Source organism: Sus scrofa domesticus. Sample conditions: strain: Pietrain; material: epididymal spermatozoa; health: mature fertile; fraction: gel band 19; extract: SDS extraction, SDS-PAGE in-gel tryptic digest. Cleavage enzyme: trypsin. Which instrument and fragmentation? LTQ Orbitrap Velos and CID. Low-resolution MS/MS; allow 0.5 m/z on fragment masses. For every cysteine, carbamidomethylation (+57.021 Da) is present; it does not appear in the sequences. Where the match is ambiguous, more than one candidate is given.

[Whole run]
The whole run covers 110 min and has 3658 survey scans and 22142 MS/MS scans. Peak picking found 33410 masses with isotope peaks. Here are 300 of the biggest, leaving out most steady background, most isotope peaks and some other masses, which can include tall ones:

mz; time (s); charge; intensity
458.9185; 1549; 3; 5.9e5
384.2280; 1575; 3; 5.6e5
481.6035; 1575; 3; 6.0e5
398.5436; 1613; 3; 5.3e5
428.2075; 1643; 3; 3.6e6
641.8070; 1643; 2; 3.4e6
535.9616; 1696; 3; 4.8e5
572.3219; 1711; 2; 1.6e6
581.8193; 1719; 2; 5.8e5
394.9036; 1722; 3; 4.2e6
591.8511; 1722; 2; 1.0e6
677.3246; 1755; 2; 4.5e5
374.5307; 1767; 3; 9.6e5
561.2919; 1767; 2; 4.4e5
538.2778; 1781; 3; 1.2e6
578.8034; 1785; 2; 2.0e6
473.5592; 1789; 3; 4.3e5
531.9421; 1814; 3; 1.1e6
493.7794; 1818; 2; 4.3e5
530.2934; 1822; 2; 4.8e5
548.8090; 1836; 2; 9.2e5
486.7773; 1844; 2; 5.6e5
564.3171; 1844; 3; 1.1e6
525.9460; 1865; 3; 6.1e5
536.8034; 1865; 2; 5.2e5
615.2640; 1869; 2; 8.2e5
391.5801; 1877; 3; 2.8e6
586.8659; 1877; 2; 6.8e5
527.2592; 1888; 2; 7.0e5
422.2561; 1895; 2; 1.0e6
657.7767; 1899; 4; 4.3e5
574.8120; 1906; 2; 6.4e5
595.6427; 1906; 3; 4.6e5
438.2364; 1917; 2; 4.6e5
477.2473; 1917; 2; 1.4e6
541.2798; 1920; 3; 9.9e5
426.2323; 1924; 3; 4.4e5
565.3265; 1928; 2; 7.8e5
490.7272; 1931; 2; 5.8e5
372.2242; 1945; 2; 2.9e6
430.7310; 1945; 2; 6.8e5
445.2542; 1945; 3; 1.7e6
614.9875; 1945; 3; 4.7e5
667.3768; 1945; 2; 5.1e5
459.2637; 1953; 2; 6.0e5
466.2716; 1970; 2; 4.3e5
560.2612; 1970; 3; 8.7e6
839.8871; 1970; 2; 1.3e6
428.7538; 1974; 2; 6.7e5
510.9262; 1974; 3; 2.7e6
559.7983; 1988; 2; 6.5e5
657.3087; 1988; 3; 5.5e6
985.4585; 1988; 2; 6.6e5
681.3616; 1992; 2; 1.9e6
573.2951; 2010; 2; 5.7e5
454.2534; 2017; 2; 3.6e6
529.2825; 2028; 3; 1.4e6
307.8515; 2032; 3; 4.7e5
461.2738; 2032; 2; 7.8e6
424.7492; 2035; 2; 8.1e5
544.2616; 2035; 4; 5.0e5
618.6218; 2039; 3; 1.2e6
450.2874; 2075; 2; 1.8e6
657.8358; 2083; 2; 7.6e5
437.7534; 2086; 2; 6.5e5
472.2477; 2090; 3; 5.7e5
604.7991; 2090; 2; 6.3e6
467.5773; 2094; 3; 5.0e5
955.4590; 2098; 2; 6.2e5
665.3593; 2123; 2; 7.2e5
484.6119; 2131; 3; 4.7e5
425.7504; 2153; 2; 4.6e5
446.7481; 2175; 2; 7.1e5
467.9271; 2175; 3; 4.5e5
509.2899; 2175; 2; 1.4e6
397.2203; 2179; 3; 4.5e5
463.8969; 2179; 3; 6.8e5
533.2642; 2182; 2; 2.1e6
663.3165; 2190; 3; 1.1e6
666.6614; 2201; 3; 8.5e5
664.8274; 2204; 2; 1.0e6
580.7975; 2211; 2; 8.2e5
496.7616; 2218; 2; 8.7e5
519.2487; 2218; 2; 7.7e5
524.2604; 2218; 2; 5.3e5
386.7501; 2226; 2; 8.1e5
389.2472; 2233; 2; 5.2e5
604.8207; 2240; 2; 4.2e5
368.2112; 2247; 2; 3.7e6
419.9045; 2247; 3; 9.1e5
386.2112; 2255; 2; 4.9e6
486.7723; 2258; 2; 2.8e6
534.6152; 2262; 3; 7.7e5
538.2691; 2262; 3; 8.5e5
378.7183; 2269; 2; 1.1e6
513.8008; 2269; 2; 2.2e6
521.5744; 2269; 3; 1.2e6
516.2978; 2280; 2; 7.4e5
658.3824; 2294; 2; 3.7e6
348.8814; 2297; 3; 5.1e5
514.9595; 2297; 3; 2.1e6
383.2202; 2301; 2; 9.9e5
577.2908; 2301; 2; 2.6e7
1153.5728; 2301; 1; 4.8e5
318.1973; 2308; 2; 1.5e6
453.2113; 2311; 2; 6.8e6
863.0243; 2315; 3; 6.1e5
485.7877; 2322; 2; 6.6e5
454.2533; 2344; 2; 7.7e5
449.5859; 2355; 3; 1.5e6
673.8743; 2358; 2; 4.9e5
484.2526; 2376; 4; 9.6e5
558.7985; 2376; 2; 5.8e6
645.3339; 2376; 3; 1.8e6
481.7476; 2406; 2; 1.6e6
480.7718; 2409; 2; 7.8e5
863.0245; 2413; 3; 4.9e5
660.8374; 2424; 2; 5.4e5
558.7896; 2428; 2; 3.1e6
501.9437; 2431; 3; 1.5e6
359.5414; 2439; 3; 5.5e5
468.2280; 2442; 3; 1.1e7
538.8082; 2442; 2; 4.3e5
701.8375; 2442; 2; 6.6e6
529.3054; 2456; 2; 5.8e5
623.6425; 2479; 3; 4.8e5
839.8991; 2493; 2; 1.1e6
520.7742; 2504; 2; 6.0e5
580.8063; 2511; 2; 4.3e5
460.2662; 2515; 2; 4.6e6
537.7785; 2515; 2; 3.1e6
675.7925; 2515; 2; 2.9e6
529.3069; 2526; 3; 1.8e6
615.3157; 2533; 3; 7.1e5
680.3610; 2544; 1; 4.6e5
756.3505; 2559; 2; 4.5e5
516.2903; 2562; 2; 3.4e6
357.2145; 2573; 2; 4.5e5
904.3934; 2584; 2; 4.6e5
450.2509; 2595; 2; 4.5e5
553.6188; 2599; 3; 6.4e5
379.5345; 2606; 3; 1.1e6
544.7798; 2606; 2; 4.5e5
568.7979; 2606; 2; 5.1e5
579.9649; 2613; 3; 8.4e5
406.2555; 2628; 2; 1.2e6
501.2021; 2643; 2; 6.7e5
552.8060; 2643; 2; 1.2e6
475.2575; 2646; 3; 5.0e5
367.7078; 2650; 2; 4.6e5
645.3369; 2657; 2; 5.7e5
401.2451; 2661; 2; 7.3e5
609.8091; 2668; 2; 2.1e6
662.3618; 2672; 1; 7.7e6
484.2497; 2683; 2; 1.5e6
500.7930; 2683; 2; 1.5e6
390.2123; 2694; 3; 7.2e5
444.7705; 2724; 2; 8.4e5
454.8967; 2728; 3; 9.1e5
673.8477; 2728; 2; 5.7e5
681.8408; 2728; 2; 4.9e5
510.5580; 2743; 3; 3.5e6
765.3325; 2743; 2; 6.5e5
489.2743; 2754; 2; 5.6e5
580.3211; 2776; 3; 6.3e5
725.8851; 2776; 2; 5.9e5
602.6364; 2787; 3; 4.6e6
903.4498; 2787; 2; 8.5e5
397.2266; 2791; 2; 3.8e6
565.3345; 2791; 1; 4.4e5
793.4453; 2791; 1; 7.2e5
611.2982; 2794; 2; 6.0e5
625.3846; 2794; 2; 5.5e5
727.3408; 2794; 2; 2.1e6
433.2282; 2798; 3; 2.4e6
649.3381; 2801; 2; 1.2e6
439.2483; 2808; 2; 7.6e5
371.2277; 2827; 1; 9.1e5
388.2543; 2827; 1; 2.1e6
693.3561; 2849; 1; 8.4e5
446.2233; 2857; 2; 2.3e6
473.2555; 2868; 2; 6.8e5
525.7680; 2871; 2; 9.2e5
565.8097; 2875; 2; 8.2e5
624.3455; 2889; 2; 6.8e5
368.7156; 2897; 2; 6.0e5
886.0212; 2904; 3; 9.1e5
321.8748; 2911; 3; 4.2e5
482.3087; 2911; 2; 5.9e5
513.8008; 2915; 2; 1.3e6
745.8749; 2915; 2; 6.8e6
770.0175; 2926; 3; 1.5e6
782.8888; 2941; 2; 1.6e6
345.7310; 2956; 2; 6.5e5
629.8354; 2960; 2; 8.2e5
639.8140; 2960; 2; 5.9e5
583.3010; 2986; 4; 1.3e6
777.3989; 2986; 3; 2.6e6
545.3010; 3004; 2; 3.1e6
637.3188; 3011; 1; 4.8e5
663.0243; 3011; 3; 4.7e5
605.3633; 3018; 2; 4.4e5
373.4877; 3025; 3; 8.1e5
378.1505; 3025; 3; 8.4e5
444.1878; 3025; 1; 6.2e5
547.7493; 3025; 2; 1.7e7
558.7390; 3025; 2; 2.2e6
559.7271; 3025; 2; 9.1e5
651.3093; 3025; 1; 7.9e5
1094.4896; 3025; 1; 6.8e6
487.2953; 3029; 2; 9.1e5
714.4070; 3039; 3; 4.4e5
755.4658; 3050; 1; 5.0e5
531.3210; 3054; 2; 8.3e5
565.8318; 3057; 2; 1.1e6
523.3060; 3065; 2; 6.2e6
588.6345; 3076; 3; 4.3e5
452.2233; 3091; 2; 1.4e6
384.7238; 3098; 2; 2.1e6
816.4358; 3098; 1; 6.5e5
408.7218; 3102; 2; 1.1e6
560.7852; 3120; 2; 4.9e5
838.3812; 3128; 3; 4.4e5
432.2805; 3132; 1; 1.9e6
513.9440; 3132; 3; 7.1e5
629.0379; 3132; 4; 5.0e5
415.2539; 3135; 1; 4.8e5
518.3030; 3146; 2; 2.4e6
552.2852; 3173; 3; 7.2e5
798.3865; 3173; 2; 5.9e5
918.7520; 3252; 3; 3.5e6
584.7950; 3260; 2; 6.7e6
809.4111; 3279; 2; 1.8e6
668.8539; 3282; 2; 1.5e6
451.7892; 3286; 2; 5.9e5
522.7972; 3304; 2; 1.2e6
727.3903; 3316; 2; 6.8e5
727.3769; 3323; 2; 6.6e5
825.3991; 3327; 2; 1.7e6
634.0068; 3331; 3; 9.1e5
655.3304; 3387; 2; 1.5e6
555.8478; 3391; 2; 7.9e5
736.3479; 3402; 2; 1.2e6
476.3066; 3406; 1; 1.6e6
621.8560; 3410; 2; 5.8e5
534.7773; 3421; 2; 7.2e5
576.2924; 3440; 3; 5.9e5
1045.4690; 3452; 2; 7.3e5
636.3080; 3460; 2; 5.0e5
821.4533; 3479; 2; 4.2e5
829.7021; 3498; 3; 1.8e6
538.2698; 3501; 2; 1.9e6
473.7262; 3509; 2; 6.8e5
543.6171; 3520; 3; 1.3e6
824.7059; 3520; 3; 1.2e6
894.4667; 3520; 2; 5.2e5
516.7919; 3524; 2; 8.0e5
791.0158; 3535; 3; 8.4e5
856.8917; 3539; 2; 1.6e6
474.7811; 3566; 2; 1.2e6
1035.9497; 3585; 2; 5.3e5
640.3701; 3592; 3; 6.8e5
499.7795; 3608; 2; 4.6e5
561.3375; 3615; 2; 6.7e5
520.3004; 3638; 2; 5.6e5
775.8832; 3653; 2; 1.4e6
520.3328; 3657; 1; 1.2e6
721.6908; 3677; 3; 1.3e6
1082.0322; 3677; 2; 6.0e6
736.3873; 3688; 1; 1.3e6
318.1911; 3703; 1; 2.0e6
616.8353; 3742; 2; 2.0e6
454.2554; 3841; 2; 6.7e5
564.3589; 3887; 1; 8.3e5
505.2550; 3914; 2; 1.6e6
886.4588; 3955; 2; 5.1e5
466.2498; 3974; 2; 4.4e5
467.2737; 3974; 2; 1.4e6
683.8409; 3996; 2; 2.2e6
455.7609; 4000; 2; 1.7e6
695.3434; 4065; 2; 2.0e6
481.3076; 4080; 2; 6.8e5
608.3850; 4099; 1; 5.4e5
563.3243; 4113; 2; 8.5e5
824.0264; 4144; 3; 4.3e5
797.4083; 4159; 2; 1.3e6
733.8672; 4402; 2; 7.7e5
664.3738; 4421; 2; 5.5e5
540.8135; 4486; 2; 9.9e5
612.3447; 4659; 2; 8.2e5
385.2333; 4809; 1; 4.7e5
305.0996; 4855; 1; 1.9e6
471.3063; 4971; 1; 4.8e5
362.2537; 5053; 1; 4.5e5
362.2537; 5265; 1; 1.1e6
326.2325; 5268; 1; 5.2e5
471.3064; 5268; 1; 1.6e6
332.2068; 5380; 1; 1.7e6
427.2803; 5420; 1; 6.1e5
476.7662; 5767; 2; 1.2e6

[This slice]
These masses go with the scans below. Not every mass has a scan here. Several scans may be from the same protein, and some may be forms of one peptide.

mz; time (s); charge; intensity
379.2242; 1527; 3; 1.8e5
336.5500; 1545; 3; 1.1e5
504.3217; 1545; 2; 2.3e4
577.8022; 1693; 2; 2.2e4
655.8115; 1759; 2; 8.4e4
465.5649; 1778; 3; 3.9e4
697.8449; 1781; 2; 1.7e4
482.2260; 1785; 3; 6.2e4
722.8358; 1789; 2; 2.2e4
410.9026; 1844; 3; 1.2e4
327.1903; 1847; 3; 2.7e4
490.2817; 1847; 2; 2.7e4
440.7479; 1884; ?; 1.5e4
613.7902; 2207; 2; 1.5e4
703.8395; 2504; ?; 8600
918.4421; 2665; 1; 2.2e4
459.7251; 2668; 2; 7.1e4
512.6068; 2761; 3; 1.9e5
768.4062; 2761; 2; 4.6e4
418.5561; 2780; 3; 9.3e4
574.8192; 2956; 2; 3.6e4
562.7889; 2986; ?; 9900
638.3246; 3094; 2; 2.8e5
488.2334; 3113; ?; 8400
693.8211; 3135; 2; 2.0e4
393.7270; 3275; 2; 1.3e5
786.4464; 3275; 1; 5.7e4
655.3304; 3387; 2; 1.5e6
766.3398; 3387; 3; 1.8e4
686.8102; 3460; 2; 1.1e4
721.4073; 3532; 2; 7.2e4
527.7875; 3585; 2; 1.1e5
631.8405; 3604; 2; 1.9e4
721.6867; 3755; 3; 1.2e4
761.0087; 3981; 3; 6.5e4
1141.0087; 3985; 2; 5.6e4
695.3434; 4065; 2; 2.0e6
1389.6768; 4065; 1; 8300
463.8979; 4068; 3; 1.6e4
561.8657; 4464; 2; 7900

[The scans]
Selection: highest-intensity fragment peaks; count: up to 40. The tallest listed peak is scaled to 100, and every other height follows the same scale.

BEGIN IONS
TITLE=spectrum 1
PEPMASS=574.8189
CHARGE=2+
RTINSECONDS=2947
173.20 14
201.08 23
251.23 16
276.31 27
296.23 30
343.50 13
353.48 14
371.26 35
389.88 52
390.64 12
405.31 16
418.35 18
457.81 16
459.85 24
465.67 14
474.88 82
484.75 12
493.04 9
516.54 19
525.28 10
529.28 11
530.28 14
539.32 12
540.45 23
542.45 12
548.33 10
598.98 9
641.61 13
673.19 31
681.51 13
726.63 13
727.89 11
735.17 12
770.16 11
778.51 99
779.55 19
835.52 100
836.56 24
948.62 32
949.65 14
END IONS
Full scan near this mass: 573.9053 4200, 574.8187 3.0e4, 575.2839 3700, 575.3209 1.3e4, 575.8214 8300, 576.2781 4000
Peptide matches:
  VTLGPLYETR 99%
Protein: Cilia and flagella associated protein 77 (A0A8D1PWY5)
Ion assignments: 173.20 -> a2 | 201.08 -> b2 | 276.31 -> y2 | 296.23 -> b3-H2O | 371.26 -> b4 | 389.88 -> y6^2 | 405.31 -> y3 | 418.35 -> y7^2 | 474.88 -> y8^2 | 525.28 -> y9^2 | 681.51 -> y5 | 778.51 -> y6 | 779.55 -> y6 13C | 835.52 -> y7 | 836.56 -> y7 13C | 948.62 -> y8 | 949.65 -> y8 13C

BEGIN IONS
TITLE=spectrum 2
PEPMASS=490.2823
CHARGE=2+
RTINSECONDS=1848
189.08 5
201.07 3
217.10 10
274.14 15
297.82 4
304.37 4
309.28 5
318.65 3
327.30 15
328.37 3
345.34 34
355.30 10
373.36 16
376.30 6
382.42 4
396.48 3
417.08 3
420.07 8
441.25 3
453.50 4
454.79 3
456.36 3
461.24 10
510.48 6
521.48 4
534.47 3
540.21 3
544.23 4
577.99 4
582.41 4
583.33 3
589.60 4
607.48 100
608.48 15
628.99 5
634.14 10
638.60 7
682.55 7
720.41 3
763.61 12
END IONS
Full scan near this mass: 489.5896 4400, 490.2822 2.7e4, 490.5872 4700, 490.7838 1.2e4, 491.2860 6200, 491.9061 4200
Peptide matches:
  TDGVPIHLK 99%
Protein: Cytochrome c oxidase subunit 7A2-like, mitochondrial (COX7A2L, A0A8D1LT61)
Ion assignments: 189.08 -> a2 | 217.10 -> b2 | 274.14 -> b3 | 355.30 -> b4-H2O | 373.36 -> b4 | 510.48 -> y4 | 607.48 -> y5 | 608.48 -> y5 13C | 720.41 -> b7 | 763.61 -> y7

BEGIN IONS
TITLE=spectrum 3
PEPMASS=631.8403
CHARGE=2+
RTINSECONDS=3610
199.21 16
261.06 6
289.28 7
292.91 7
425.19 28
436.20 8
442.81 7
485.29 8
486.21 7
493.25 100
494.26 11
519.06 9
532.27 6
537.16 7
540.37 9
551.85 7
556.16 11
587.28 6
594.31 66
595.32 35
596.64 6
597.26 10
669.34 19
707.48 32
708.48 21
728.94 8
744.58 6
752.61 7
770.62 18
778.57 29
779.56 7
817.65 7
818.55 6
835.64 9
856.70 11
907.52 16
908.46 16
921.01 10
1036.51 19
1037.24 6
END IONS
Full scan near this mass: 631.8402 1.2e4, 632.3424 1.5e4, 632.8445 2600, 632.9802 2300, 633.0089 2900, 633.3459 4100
Peptide matches:
  LLEEALTGFNR 99%
Protein: Sperm flagellar protein 2 (SPEF2, Q2IA00)
Ion assignments: 199.21 -> a2 | 289.28 -> y2 | 436.20 -> y3 | 485.29 -> b4 | 493.25 -> y4 | 494.26 -> y4 13C | 519.06 -> y9^2 | 556.16 -> b5 | 594.31 -> y5 | 669.34 -> b6 | 707.48 -> y6 | 778.57 -> y7 | 779.56 -> y7 13C | 907.52 -> y8 | 1036.51 -> y9

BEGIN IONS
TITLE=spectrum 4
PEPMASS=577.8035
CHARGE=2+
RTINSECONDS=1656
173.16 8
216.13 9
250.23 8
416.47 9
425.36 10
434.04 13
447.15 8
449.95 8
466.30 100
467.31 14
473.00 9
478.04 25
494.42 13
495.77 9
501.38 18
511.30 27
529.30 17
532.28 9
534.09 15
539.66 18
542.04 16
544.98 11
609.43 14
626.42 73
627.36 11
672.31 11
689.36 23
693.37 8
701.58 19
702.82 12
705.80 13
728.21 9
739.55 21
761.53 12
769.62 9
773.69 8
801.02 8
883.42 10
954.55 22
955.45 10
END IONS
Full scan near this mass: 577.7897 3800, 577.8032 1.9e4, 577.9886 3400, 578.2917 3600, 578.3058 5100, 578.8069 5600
Peptide matches:
  TVSQICPPPR 99%
Protein: Cilia and flagella associated protein 77 (A0A8D1PWY5)
Ion assignments: 173.16 -> a2 | 466.30 -> y4 | 467.31 -> y4 13C | 478.04 -> y8^2 | 501.38 -> a5 | 511.30 -> b5-H2O | 529.30 -> b5 | 626.42 -> y5 | 627.36 -> y5 13C | 672.31 -> b6-NH3 | 689.36 -> b6 | 739.55 -> y6 | 883.42 -> b8 | 954.55 -> y8 | 955.45 -> y8 13C

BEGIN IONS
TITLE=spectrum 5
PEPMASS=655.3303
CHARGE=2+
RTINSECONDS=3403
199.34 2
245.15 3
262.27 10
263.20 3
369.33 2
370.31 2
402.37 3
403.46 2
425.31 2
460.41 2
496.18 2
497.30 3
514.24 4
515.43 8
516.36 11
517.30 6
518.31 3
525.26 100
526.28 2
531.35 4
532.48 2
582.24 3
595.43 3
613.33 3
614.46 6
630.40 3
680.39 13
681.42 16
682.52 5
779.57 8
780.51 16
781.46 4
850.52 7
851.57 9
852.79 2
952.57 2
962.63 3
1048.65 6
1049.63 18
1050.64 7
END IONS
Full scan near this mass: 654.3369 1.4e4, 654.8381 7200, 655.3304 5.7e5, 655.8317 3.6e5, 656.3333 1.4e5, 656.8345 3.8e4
Peptide matches:
  FNPTAVYDNLR 99%
Protein: Lysozyme like 4 (LYZL4, A0A8D1GZ77)
Ion assignments: 245.15 -> b2-NH3 | 262.27 -> b2 | 402.37 -> y3 | 514.24 -> b5-NH3 | 525.26 -> y9^2 | 531.35 -> b5 | 532.48 -> b5 13C | 613.33 -> b6-NH3 | 630.40 -> b6 | 680.39 -> y5 | 779.57 -> y6 | 850.52 -> y7 | 1048.65 -> y9

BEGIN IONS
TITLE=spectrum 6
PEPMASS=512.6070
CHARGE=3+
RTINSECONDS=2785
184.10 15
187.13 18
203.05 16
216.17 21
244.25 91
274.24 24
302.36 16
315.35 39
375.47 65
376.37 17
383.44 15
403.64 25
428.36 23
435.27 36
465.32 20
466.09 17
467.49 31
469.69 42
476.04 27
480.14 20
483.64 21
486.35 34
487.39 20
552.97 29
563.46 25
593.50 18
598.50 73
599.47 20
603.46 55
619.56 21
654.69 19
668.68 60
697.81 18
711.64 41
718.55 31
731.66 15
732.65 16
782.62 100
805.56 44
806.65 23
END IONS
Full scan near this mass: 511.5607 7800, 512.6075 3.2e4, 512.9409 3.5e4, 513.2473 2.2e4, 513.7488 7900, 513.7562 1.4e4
Peptide matches:
  AKPSFSISDVETVR 99%
Protein: 1-phosphatidylinositol 4,5-bisphosphate phosphodiesterase delta-4 (PLCD4, Q8SPR7)
Ion assignments: 274.24 -> y2 | 302.36 -> y5^2 | 375.47 -> y3 | 376.37 -> y3 13C | 403.64 -> y7^2 | 467.49 -> b9^2 | 603.46 -> y5 | 718.55 -> y6 | 731.66 -> b7 | 805.56 -> y7 | 806.65 -> y7 13C

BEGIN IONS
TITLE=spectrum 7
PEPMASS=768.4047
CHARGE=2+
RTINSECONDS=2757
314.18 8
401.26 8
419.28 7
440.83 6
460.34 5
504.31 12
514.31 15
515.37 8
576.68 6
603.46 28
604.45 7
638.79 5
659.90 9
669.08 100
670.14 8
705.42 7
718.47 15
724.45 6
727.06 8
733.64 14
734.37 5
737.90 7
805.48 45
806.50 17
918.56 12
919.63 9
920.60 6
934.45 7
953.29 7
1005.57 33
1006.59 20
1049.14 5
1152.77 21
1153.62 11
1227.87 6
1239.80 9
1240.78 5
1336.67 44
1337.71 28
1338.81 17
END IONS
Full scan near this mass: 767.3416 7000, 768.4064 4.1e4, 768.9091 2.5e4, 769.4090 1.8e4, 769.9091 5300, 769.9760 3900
Same neutral mass as scan 6, in a different charge state and at about the same time. Shared peaks include that scan's y5, y6 and y7.
Peptide matches:
  AKPSFSISDVETVR 99%
Protein: 1-phosphatidylinositol 4,5-bisphosphate phosphodiesterase delta-4 (PLCD4, Q8SPR7)
Ion assignments: 504.31 -> y4 | 514.31 -> b5-NH3 | 603.46 -> y5 | 604.45 -> y5 13C | 659.90 -> y12-H2O^2 | 669.08 -> y12^2 | 718.47 -> y6 | 805.48 -> y7 | 806.50 -> y7 13C | 918.56 -> y8 | 919.63 -> y8 13C | 1005.57 -> y9 | 1006.59 -> y9 13C | 1152.77 -> y10 | 1153.62 -> y10 13C | 1239.80 -> y11 | 1240.78 -> y11 13C | 1336.67 -> y12 | 1337.71 -> y12 13C

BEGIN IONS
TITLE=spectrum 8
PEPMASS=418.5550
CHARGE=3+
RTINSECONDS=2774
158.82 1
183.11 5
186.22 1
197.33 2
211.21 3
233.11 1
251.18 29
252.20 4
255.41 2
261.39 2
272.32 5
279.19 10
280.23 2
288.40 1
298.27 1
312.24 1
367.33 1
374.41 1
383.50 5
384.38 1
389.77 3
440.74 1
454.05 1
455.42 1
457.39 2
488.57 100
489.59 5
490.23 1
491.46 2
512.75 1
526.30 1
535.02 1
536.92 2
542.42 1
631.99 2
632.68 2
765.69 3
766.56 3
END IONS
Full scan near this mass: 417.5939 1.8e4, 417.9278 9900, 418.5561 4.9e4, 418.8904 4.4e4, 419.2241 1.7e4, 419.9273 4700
Peptide matches: unidentified

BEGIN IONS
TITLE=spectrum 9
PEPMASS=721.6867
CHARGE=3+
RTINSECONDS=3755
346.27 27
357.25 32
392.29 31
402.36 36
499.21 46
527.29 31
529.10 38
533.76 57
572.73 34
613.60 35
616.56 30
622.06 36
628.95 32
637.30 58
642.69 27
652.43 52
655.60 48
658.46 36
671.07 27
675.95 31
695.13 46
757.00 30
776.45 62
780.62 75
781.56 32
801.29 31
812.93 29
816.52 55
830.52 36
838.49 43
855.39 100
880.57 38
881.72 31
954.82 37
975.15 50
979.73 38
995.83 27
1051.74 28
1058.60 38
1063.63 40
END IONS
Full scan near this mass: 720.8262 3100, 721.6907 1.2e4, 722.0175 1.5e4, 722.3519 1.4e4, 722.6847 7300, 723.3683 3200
Peptide matches: none found

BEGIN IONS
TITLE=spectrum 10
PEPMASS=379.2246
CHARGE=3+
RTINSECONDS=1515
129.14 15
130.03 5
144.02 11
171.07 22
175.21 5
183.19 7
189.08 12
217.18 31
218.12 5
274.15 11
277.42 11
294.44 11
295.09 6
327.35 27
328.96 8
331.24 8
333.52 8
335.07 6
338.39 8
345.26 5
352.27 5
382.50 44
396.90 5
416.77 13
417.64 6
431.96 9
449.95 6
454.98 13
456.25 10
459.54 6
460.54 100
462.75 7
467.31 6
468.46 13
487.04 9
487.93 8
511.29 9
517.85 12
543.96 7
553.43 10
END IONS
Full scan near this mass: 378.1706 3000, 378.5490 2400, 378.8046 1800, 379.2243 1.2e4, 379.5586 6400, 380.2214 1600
Peptide matches:
  TDGVPIHLKR 99%
Protein: Cytochrome c oxidase subunit 7A2-like, mitochondrial (COX7A2L, A0A8D1LT61)
Ion assignments: 175.21 -> y1 | 189.08 -> a2 | 217.18 -> b2 | 274.15 -> b3 | 277.42 -> y4^2 | 382.50 -> y6^2 | 431.96 -> y7^2 | 460.54 -> y8^2 | 517.85 -> y9^2 | 553.43 -> y4

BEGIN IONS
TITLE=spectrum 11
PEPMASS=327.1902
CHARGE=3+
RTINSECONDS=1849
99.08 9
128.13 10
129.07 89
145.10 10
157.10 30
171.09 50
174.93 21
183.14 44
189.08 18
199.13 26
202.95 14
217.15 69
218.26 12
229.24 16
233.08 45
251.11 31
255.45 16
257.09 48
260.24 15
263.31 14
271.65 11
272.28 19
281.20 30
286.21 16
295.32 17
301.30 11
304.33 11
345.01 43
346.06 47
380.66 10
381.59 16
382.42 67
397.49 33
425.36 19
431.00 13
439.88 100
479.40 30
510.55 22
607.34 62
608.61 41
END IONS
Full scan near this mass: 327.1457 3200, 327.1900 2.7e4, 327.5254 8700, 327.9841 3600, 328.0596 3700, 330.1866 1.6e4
Same neutral mass as scan 2, at another charge and at about the same time. Shared peaks include that scan's b2, y4 and y5.
Peptide matches:
  TDGVPIHLK 99%
Protein: Cytochrome c oxidase subunit 7A2-like, mitochondrial (COX7A2L, A0A8D1LT61)
Ion assignments: 171.09 -> y4^3 | 199.13 -> b2-H2O or y3^2 | 217.15 -> b2 | 260.24 -> y2 | 304.33 -> y5^2 | 382.42 -> y7^2 | 397.49 -> y3 | 439.88 -> y8^2 | 510.55 -> y4 | 607.34 -> y5

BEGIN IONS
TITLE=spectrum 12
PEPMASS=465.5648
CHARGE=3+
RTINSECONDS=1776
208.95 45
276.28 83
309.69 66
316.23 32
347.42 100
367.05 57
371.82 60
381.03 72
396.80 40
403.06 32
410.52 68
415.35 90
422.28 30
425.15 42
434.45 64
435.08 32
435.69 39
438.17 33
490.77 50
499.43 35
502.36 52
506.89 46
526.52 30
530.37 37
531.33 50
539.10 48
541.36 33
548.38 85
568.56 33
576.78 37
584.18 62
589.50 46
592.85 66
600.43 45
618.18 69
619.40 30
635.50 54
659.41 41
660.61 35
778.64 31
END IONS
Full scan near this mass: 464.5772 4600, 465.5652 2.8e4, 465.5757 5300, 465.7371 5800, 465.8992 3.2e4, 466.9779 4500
Peptide matches:
  AVHGFFTSNSATR 99%
Protein: 26S proteasome non-ATPase regulatory subunit 3 (PSMD3, A0A0B8RSC7)
Ion assignments: 276.28 -> y2 | 347.42 -> y3 | 381.03 -> b7^2 | 434.45 -> y4 | 548.38 -> y5 | 635.50 -> y6 | 659.41 -> b6

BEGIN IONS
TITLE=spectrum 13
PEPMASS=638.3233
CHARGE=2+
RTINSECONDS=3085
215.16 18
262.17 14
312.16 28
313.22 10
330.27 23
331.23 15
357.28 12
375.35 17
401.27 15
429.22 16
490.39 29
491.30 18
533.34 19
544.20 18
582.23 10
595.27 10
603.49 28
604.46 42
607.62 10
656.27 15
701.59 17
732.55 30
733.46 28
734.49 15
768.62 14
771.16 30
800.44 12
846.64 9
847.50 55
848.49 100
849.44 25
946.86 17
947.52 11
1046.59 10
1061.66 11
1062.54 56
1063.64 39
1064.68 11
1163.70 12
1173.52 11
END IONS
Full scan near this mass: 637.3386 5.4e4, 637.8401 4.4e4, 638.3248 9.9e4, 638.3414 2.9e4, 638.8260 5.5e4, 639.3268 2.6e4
Peptide matches:
  LTDVDELDLSR 99%
Protein: Leucine-rich repeat-containing protein 18 (A0A4X1VF68)
Ion assignments: 215.16 -> b2 | 262.17 -> y2 | 312.16 -> b3-H2O | 330.27 -> b3 | 357.28 -> y3-H2O | 375.35 -> y3 | 401.27 -> a4 | 429.22 -> b4 | 490.39 -> y4 | 544.20 -> b5 | 582.23 -> y10^2 | 603.49 -> y5 | 732.55 -> y6 | 768.62 -> b7-H2O | 847.50 -> y7 | 1061.66 -> y9

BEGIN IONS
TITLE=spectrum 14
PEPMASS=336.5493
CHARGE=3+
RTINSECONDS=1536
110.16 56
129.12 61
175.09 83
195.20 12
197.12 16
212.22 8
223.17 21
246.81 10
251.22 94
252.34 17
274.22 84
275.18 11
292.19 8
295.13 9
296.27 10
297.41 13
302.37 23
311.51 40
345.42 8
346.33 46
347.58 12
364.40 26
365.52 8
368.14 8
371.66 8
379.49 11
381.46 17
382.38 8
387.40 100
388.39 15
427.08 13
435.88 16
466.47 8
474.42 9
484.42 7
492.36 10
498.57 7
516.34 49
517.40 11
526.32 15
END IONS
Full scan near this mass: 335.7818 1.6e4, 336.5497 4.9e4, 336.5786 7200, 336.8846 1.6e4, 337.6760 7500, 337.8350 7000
Peptide matches:
  HLLKEIVR 99%
Protein: Insulin like 6 (INSL6, A0A4X1W963)
Ion assignments: 110.16 -> immonium H | 175.09 -> y1 | 223.17 -> a2 | 246.81 -> b4^2 | 251.22 -> b2 | 274.22 -> y2 | 302.37 -> b5-H2O^2 | 311.51 -> b5^2 | 346.33 -> b3-H2O | 364.40 -> b3 | 365.52 -> b3 13C | 368.14 -> b6^2 | 379.49 -> y6^2 | 387.40 -> y3 | 388.39 -> y3 13C | 435.88 -> y7^2 | 492.36 -> b4 | 516.34 -> y4 | 517.40 -> y4 13C

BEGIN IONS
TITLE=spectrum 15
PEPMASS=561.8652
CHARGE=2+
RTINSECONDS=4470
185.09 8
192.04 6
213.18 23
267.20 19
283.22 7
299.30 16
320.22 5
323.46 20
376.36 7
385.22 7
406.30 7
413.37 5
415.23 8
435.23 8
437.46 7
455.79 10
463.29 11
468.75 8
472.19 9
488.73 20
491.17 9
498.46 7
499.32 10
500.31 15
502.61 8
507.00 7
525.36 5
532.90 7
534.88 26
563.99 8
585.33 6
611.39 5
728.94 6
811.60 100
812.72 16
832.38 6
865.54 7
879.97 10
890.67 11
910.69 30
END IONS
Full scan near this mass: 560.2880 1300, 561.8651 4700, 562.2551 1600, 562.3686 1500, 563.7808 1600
Peptide matches:
  VLVPELALLR 90%
Protein: 1-phosphatidylinositol 4,5-bisphosphate phosphodiesterase delta-4 (PLCD4, Q8SPR7)
Ion assignments: 185.09 -> a2 | 213.18 -> b2 | 406.30 -> y7^2 | 455.79 -> y8^2 | 472.19 -> y4 | 585.33 -> y5 | 811.60 -> y7 | 812.72 -> y7 13C | 910.69 -> y8

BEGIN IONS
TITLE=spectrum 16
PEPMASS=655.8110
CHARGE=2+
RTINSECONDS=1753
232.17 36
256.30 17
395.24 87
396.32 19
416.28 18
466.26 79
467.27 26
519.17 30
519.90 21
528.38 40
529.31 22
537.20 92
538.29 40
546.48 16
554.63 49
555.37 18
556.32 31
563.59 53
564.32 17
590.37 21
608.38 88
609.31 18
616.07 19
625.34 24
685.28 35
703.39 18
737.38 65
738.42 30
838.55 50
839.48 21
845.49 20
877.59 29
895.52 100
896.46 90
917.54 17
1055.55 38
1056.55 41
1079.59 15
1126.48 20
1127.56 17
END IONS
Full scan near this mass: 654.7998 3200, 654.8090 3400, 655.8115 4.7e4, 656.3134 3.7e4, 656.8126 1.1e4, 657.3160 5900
Peptide matches:
  LAACGTEAAAYGR 99%
Protein: NADH:ubiquinone oxidoreductase complex assembly factor 8 (A0A4X1UEL3)
Ion assignments: 232.17 -> y2 | 256.30 -> b3 | 395.24 -> y3 | 396.32 -> y3 13C | 416.28 -> b4 | 466.26 -> y4 | 467.27 -> y4 13C | 528.38 -> y10^2 | 537.20 -> y5 | 538.29 -> y5 13C | 556.32 -> b6-H2O | 590.37 -> y6-H2O or y12-H2O^2 | 608.38 -> y6 | 609.31 -> y6 13C | 703.39 -> b7 | 737.38 -> y7 | 738.42 -> y7 13C | 838.55 -> y8 | 839.48 -> y8 13C | 845.49 -> b9 | 895.52 -> y9 | 1055.55 -> y10 | 1079.59 -> b11 | 1126.48 -> y11 | 1127.56 -> y11 13C

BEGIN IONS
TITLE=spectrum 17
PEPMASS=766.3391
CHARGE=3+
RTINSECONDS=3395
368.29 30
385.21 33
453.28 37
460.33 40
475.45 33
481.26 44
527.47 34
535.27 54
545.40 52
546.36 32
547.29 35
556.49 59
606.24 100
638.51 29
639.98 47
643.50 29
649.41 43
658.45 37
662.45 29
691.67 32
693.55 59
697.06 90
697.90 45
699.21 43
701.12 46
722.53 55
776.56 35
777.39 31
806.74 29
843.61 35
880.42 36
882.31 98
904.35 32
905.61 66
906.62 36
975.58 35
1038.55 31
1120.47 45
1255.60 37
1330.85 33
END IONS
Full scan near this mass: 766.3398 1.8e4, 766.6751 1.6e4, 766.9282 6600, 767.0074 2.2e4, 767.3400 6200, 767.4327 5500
Peptide matches:
  GMGAW(diox)PSWTLNCQNSDTLAR 20%
  GM(diox)GAWPSWTLNCQNSDTLAR 15%
Localization is not certain.
Protein: Lysozyme like 4 (LYZL4, A0A8D1GZ77), if the peptide is right
Ion assignments, taking the likeliest candidate: 460.33 -> y4 | 535.27 -> b5 | 662.45 -> y6 | 697.06 -> y12^2 | 776.56 -> y7 | 882.31 -> y15^2 | 904.35 -> y8 | 905.61 -> b8 | 906.62 -> b8 13C | 1120.47 -> y19^2

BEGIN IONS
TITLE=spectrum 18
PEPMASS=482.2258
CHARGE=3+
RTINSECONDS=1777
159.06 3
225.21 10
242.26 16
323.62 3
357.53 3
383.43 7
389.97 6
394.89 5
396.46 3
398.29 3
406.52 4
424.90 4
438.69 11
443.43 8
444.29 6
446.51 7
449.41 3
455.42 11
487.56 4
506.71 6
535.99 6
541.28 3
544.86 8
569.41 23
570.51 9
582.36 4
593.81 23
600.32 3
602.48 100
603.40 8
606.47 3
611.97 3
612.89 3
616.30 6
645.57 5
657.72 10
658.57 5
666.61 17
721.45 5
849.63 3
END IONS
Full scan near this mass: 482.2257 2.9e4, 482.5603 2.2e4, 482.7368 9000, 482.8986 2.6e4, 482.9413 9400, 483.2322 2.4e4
Peptide matches:
  LQDDGM(ox)TVWHAR 99%
Protein: 1-phosphatidylinositol 4,5-bisphosphate phosphodiesterase delta-4 (PLCD4, Q8SPR7)
Ion assignments: 159.06 -> immonium W | 225.21 -> b2-NH3 | 242.26 -> b2 | 383.43 -> y3 | 438.69 -> b8^2 | 455.42 -> b4-NH3 | 487.56 -> y8^2 | 544.86 -> y9^2 | 569.41 -> y4 | 570.51 -> y4 13C | 600.32 -> b10^2 | 602.48 -> y10^2 | 657.72 -> y11-H2O^2 or y11-NH3^2 | 666.61 -> y11^2

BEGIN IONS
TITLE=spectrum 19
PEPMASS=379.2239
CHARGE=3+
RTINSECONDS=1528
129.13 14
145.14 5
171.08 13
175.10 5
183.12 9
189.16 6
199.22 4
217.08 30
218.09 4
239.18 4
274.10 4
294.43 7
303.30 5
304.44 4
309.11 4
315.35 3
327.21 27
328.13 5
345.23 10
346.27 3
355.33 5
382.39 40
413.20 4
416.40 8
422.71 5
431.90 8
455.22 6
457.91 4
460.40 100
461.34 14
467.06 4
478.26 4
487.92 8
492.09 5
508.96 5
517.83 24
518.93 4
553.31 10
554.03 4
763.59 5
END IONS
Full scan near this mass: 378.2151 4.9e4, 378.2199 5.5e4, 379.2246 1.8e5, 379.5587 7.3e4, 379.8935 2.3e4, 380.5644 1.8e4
Same precursor as scan 10 and at about the same time. The peaks in common include that scan's b2, b3, y1, y4, y6^2, y7^2, y8^2 and y9^2.
Peptide matches:
  TDGVPIHLKR 99%
Protein: Cytochrome c oxidase subunit 7A2-like, mitochondrial (COX7A2L, A0A8D1LT61)
Ion assignments: 175.10 -> y1 | 189.16 -> a2 | 217.08 -> b2 | 274.10 -> b3 | 303.30 -> y2 | 345.23 -> a4 | 382.39 -> y6^2 | 416.40 -> y3 | 431.90 -> y7^2 | 460.40 -> y8^2 | 517.83 -> y9^2 | 553.31 -> y4 | 763.59 -> y6

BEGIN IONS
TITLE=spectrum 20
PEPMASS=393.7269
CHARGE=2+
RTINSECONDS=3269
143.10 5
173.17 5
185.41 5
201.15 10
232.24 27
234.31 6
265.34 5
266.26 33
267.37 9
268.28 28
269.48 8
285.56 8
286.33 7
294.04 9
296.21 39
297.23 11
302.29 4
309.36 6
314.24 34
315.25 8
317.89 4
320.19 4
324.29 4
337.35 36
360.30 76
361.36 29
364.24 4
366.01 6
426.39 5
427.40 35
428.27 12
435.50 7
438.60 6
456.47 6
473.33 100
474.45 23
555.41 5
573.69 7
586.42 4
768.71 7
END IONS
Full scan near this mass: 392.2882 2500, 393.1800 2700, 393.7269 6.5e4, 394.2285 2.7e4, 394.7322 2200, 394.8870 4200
Peptide matches:
  (ac)-ASLLQGR 99%
Protein: a variant or close relative of 1-phosphatidylinositol 4,5-bisphosphate phosphodiesterase delta-4 (PLCD4, Q8SPR7)
Ion assignments: 173.17 -> a2 | 201.15 -> b2 | 232.24 -> y2 | 294.04 -> y5^2 | 296.21 -> b3-H2O | 314.24 -> b3 | 337.35 -> y6^2 | 360.30 -> y3 | 427.40 -> b4 | 428.27 -> b4 13C | 473.33 -> y4 | 474.45 -> y4 13C | 555.41 -> b5 | 586.42 -> y5

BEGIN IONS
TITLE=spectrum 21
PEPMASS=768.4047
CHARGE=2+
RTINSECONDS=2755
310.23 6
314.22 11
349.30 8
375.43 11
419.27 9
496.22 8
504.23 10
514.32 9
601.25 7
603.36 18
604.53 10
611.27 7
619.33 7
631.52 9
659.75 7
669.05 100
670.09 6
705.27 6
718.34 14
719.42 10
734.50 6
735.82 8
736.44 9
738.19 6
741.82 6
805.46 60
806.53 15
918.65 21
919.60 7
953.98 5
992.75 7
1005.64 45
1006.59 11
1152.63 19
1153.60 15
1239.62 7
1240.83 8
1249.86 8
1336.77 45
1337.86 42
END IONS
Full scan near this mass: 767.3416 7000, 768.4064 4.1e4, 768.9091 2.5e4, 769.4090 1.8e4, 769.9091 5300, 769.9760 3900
The same precursor as scan 7 and at about the same time. Shared peaks include scan 7's y6, y7, y8, y9, y10, y11, y12 and y12^2.
Peptide matches:
  AKPSFSISDVETVR 99%
Protein: 1-phosphatidylinositol 4,5-bisphosphate phosphodiesterase delta-4 (PLCD4, Q8SPR7)
Ion assignments: 375.43 -> y3 | 504.23 -> y4 | 514.32 -> b5-NH3 | 601.25 -> b6-NH3 | 603.36 -> y5 | 611.27 -> y11-H2O^2 | 669.05 -> y12^2 | 718.34 -> y6 | 805.46 -> y7 | 806.53 -> y7 13C | 918.65 -> y8 | 919.60 -> y8 13C | 1005.64 -> y9 | 1006.59 -> y9 13C | 1152.63 -> y10 | 1153.60 -> y10 13C | 1239.62 -> y11 | 1336.77 -> y12 | 1337.86 -> y12 13C

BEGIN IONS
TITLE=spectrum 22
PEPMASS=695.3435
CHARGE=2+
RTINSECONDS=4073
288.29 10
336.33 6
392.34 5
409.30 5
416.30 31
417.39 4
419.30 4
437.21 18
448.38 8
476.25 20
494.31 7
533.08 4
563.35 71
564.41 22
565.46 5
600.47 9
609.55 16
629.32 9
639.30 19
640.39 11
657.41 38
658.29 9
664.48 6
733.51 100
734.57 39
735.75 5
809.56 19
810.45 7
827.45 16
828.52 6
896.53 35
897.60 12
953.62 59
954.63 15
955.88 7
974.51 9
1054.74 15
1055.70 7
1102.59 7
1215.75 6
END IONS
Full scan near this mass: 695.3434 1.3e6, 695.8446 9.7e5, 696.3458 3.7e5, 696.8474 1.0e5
Peptide matches:
  GDYTGYGLFQIR 99%
Protein: Lysozyme like 4 (LYZL4, A0A8D1GZ77)
Ion assignments: 288.29 -> y2 | 336.33 -> b3 | 409.30 -> a4 | 416.30 -> y3 | 417.39 -> y3 13C | 419.30 -> b4-H2O | 437.21 -> b4 | 476.25 -> b5-H2O | 494.31 -> b5 | 563.35 -> y4 | 564.41 -> y4 13C | 600.47 -> y10-H2O^2 | 609.55 -> y10^2 | 629.32 -> a6 | 639.30 -> b6-H2O | 640.39 -> b6-H2O 13C | 657.41 -> b6 | 658.29 -> b6 13C | 733.51 -> y6 | 734.57 -> y6 13C | 809.56 -> b8-H2O | 827.45 -> b8 | 828.52 -> b8 13C | 896.53 -> y7 | 897.60 -> y7 13C | 953.62 -> y8 | 954.63 -> y8 13C | 974.51 -> b9 | 1054.74 -> y9 | 1055.70 -> y9 13C | 1102.59 -> b10 | 1215.75 -> b11

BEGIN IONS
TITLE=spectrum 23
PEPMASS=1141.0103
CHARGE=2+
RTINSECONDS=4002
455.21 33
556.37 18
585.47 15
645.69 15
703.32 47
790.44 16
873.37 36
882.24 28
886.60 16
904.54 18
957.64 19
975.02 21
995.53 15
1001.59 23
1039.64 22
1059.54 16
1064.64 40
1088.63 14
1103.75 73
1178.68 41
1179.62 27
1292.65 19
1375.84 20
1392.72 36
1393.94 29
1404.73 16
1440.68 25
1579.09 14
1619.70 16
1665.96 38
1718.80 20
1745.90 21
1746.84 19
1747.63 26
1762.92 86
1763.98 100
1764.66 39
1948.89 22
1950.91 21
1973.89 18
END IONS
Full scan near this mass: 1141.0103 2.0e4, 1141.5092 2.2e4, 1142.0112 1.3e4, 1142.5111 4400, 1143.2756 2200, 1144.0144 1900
Peptide matches:
  GM(ox)GAWPSWTLNCQNSDTLAR 90%
Protein: Lysozyme like 4 (LYZL4, A0A8D1GZ77)
Ion assignments: 703.32 -> b7 | 882.24 -> y15^2 | 886.60 -> y8-H2O | 904.54 -> y8 | 975.02 -> y16^2 | 1001.59 -> y17-H2O^2 | 1064.64 -> y9 | 1103.75 -> b10 | 1178.68 -> y10 | 1179.62 -> y10 13C | 1375.84 -> y12-NH3 | 1392.72 -> y12 | 1579.09 -> y13 | 1619.70 -> b14 | 1665.96 -> y14 | 1745.90 -> y15-NH3 | 1746.84 -> y15-NH3 13C | 1762.92 -> y15 | 1763.98 -> y15 13C | 1948.89 -> y16

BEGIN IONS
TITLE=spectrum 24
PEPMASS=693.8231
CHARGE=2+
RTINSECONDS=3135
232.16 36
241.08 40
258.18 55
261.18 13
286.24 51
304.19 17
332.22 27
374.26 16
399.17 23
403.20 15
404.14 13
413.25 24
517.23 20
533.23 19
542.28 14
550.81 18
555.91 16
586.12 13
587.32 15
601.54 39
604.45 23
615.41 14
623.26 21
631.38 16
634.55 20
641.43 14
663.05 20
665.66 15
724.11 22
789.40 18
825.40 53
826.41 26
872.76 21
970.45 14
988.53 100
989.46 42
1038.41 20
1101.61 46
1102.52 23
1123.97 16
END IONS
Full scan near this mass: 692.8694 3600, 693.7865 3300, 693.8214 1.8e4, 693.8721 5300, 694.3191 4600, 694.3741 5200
Peptide matches:
  WVIYTTEM(ox)N(deam)GR 98%
Protein: NADH dehydrogenase [ubiquinone] 1 alpha subcomplex subunit 12 (NDUFA12, A0A4X1SJF2)
Ion assignments: 232.16 -> y2 | 258.18 -> a2 | 286.24 -> b2 | 399.17 -> b3 | 413.25 -> y7^2 | 623.26 -> y5 | 724.11 -> y6 | 825.40 -> y7 | 826.41 -> y7 13C | 970.45 -> y8-H2O | 988.53 -> y8 | 989.46 -> y8 13C | 1101.61 -> y9 | 1102.52 -> y9 13C

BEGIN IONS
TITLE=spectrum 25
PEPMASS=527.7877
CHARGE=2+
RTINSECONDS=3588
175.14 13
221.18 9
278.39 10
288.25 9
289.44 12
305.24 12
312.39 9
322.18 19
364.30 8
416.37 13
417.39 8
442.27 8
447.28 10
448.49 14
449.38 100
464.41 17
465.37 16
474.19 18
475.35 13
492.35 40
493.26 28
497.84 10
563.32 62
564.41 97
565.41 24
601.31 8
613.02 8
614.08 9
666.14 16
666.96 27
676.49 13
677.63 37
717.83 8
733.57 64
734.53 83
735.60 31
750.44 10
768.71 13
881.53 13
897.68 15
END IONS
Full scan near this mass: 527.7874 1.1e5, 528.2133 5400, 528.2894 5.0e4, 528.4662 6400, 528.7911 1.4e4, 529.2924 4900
Compared with scan 22, this peptide measures about 335.11 Da lighter. Shared peaks include scan 22's y2, y3, y4 and y6. Shifted by that mass: scan 22's b6 to 322.18 (b3 here), b8 to 492.35 (b5 here).
Peptide matches:
  TGYGLFQIR 99%
Protein: Lysozyme like 4 (LYZL4, A0A8D1GZ77)
Ion assignments: 175.14 -> y1 | 288.25 -> y2 | 322.18 -> b3 | 416.37 -> y3 | 492.35 -> b5 | 563.32 -> y4 | 676.49 -> y5 | 733.57 -> y6 | 750.44 -> b7-NH3

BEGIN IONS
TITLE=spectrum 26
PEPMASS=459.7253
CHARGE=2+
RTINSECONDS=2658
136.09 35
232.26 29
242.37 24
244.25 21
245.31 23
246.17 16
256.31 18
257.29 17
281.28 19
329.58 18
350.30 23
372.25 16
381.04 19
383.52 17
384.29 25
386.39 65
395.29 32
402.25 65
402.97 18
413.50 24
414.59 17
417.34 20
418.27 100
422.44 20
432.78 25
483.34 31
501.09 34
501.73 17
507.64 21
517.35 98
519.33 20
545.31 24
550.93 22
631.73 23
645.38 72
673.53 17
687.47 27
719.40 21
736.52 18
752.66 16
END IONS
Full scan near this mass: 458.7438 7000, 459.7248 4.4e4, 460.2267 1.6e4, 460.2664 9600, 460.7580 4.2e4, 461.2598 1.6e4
Peptide matches:
  (ac)-SGSGAVWGR 98%
Protein: NADH:ubiquinone oxidoreductase complex assembly factor 8 (A0A4X1UEL3)
Ion assignments: 232.26 -> y2 | 384.29 -> b5-H2O | 395.29 -> y8^2 | 402.25 -> b5 | 418.27 -> y3 | 483.34 -> b6-H2O | 517.35 -> y4 | 645.38 -> y6 | 687.47 -> b7

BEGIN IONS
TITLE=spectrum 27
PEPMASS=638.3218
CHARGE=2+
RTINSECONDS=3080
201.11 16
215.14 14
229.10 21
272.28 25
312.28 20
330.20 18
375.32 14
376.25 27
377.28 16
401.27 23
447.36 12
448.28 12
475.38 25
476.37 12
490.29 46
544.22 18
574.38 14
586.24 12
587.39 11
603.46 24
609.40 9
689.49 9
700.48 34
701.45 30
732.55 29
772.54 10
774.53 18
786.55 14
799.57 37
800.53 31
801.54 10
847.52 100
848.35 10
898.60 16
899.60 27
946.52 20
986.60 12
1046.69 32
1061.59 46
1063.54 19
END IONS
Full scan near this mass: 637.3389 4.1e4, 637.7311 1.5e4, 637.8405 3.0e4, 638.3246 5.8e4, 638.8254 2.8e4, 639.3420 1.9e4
Same precursor as scan 13 and at about the same time. Shared peaks include that scan's b3, b5, y3, y4, y5, y6, y7 and y9.
Peptide matches:
  LTDVDELDLSR 99%
Protein: Leucine-rich repeat-containing protein 18 (A0A4X1VF68)
Ion assignments: 215.14 -> b2 | 312.28 -> b3-H2O | 330.20 -> b3 | 375.32 -> y3 | 401.27 -> a4 | 490.29 -> y4 | 544.22 -> b5 | 603.46 -> y5 | 732.55 -> y6 | 786.55 -> b7 | 847.52 -> y7 | 848.35 -> y7 13C | 946.52 -> y8 | 986.60 -> a9 | 1061.59 -> y9

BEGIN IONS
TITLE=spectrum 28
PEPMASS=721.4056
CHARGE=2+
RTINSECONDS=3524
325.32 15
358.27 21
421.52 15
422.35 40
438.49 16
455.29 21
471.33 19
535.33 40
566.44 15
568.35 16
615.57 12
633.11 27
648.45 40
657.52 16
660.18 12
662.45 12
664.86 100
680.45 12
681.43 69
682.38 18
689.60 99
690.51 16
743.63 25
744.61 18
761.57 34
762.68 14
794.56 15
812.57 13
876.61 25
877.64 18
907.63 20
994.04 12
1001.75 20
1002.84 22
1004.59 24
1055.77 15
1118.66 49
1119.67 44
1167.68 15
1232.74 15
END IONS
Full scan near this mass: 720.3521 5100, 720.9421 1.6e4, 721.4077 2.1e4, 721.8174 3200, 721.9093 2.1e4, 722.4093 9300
Peptide matches:
  LPINQDLLLM(ox)QK 99%
Protein: 1-phosphatidylinositol 4,5-bisphosphate phosphodiesterase delta-4 (PLCD4, Q8SPR7)
Ion assignments: 422.35 -> y3 | 438.49 -> b4 | 535.33 -> y4 | 566.44 -> b5 | 648.45 -> y5 | 664.86 -> y11^2 | 681.43 -> b6 | 682.38 -> b6 13C | 761.57 -> y6 | 762.68 -> y6 13C | 794.56 -> b7 | 876.61 -> y7 | 877.64 -> y7 13C | 907.63 -> b8 | 1004.59 -> y8 | 1118.66 -> y9 | 1119.67 -> y9 13C | 1167.68 -> b10

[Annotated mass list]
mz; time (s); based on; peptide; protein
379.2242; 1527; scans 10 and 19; TDGVPIHLKR; COX7A2L
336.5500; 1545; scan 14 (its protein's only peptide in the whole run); HLLKEIVR; INSL6 (rests on one peptide)
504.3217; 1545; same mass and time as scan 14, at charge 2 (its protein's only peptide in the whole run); HLLKEIVR; INSL6 (rests on one peptide)
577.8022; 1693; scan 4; TVSQICPPPR; Cilia and flagella associated protein 77 (A0A8D1PWY5)
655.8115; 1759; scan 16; LAACGTEAAAYGR; NADH:ubiquinone oxidoreductase complex assembly factor 8 (A0A4X1UEL3)
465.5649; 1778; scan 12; AVHGFFTSNSATR; PSMD3
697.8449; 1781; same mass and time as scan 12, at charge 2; AVHGFFTSNSATR; PSMD3
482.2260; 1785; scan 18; LQDDGM(ox)TVWHAR; PLCD4
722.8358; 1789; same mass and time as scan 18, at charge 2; LQDDGM(ox)TVWHAR; PLCD4
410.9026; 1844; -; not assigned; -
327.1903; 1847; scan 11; TDGVPIHLK; COX7A2L
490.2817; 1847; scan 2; TDGVPIHLK; COX7A2L
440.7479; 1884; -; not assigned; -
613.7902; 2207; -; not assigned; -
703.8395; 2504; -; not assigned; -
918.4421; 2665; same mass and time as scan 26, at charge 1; (ac)-SGSGAVWGR; NADH:ubiquinone oxidoreductase complex assembly factor 8 (A0A4X1UEL3)
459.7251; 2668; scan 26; (ac)-SGSGAVWGR; NADH:ubiquinone oxidoreductase complex assembly factor 8 (A0A4X1UEL3)
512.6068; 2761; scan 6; AKPSFSISDVETVR; PLCD4
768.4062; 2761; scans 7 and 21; AKPSFSISDVETVR; PLCD4
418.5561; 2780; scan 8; not assigned; -
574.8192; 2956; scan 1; VTLGPLYETR; Cilia and flagella associated protein 77 (A0A8D1PWY5)
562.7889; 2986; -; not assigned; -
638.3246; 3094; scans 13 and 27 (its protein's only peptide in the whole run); LTDVDELDLSR; Leucine-rich repeat-containing protein 18 (A0A4X1VF68) (rests on one peptide)
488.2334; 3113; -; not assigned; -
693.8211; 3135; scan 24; WVIYTTEM(ox)N(deam)GR; NDUFA12
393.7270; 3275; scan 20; (ac)-ASLLQGR; a variant or close relative of PLCD4
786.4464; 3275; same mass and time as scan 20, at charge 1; (ac)-ASLLQGR; a variant or close relative of PLCD4
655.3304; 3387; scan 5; FNPTAVYDNLR; LYZL4
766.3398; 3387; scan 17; GMGAW(diox)PSWTLNCQNSDTLAR (only a guess); LYZL4, if the peptide is right
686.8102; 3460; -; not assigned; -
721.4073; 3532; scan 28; LPINQDLLLM(ox)QK; PLCD4
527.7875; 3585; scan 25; TGYGLFQIR; LYZL4
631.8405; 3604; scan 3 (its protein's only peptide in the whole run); LLEEALTGFNR; SPEF2 (rests on one peptide)
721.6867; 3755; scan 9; not assigned; -
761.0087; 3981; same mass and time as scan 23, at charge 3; GM(ox)GAWPSWTLNCQNSDTLAR; LYZL4
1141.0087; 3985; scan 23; GM(ox)GAWPSWTLNCQNSDTLAR; LYZL4
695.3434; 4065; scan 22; GDYTGYGLFQIR; LYZL4
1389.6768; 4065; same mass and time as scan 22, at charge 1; GDYTGYGLFQIR; LYZL4
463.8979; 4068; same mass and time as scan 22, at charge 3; GDYTGYGLFQIR; LYZL4
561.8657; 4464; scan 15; VLVPELALLR; PLCD4

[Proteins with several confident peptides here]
- Scans 1 and 4: 2 peptides of Cilia and flagella associated protein 77 (A0A8D1PWY5). These scans cover residues 152-161 and 339-348 of its 472 residues.
- Scans 2, 10, 11 and 19: 2 peptides of Cytochrome c oxidase subunit 7A2-like, mitochondrial (COX7A2L, A0A8D1LT61). These scans cover residues 96-105 of its 140 residues.
- Scans 5, 22, 23 and 25: 4 peptides of Lysozyme like 4 (LYZL4, A0A8D1GZ77). These scans cover residues 57-79 and 119-138 of its 145 residues. Scan 17 may belong here too.
- Scans 6, 7, 15, 18, 20, 21 and 28: 5 peptides of 1-phosphatidylinositol 4,5-bisphosphate phosphodiesterase delta-4 (PLCD4, Q8SPR7) or of its close relatives.
- Scans 16 and 26: 2 peptides of NADH:ubiquinone oxidoreductase complex assembly factor 8 (A0A4X1UEL3). These scans cover residues 2-10 and 22-34 of its 137 residues.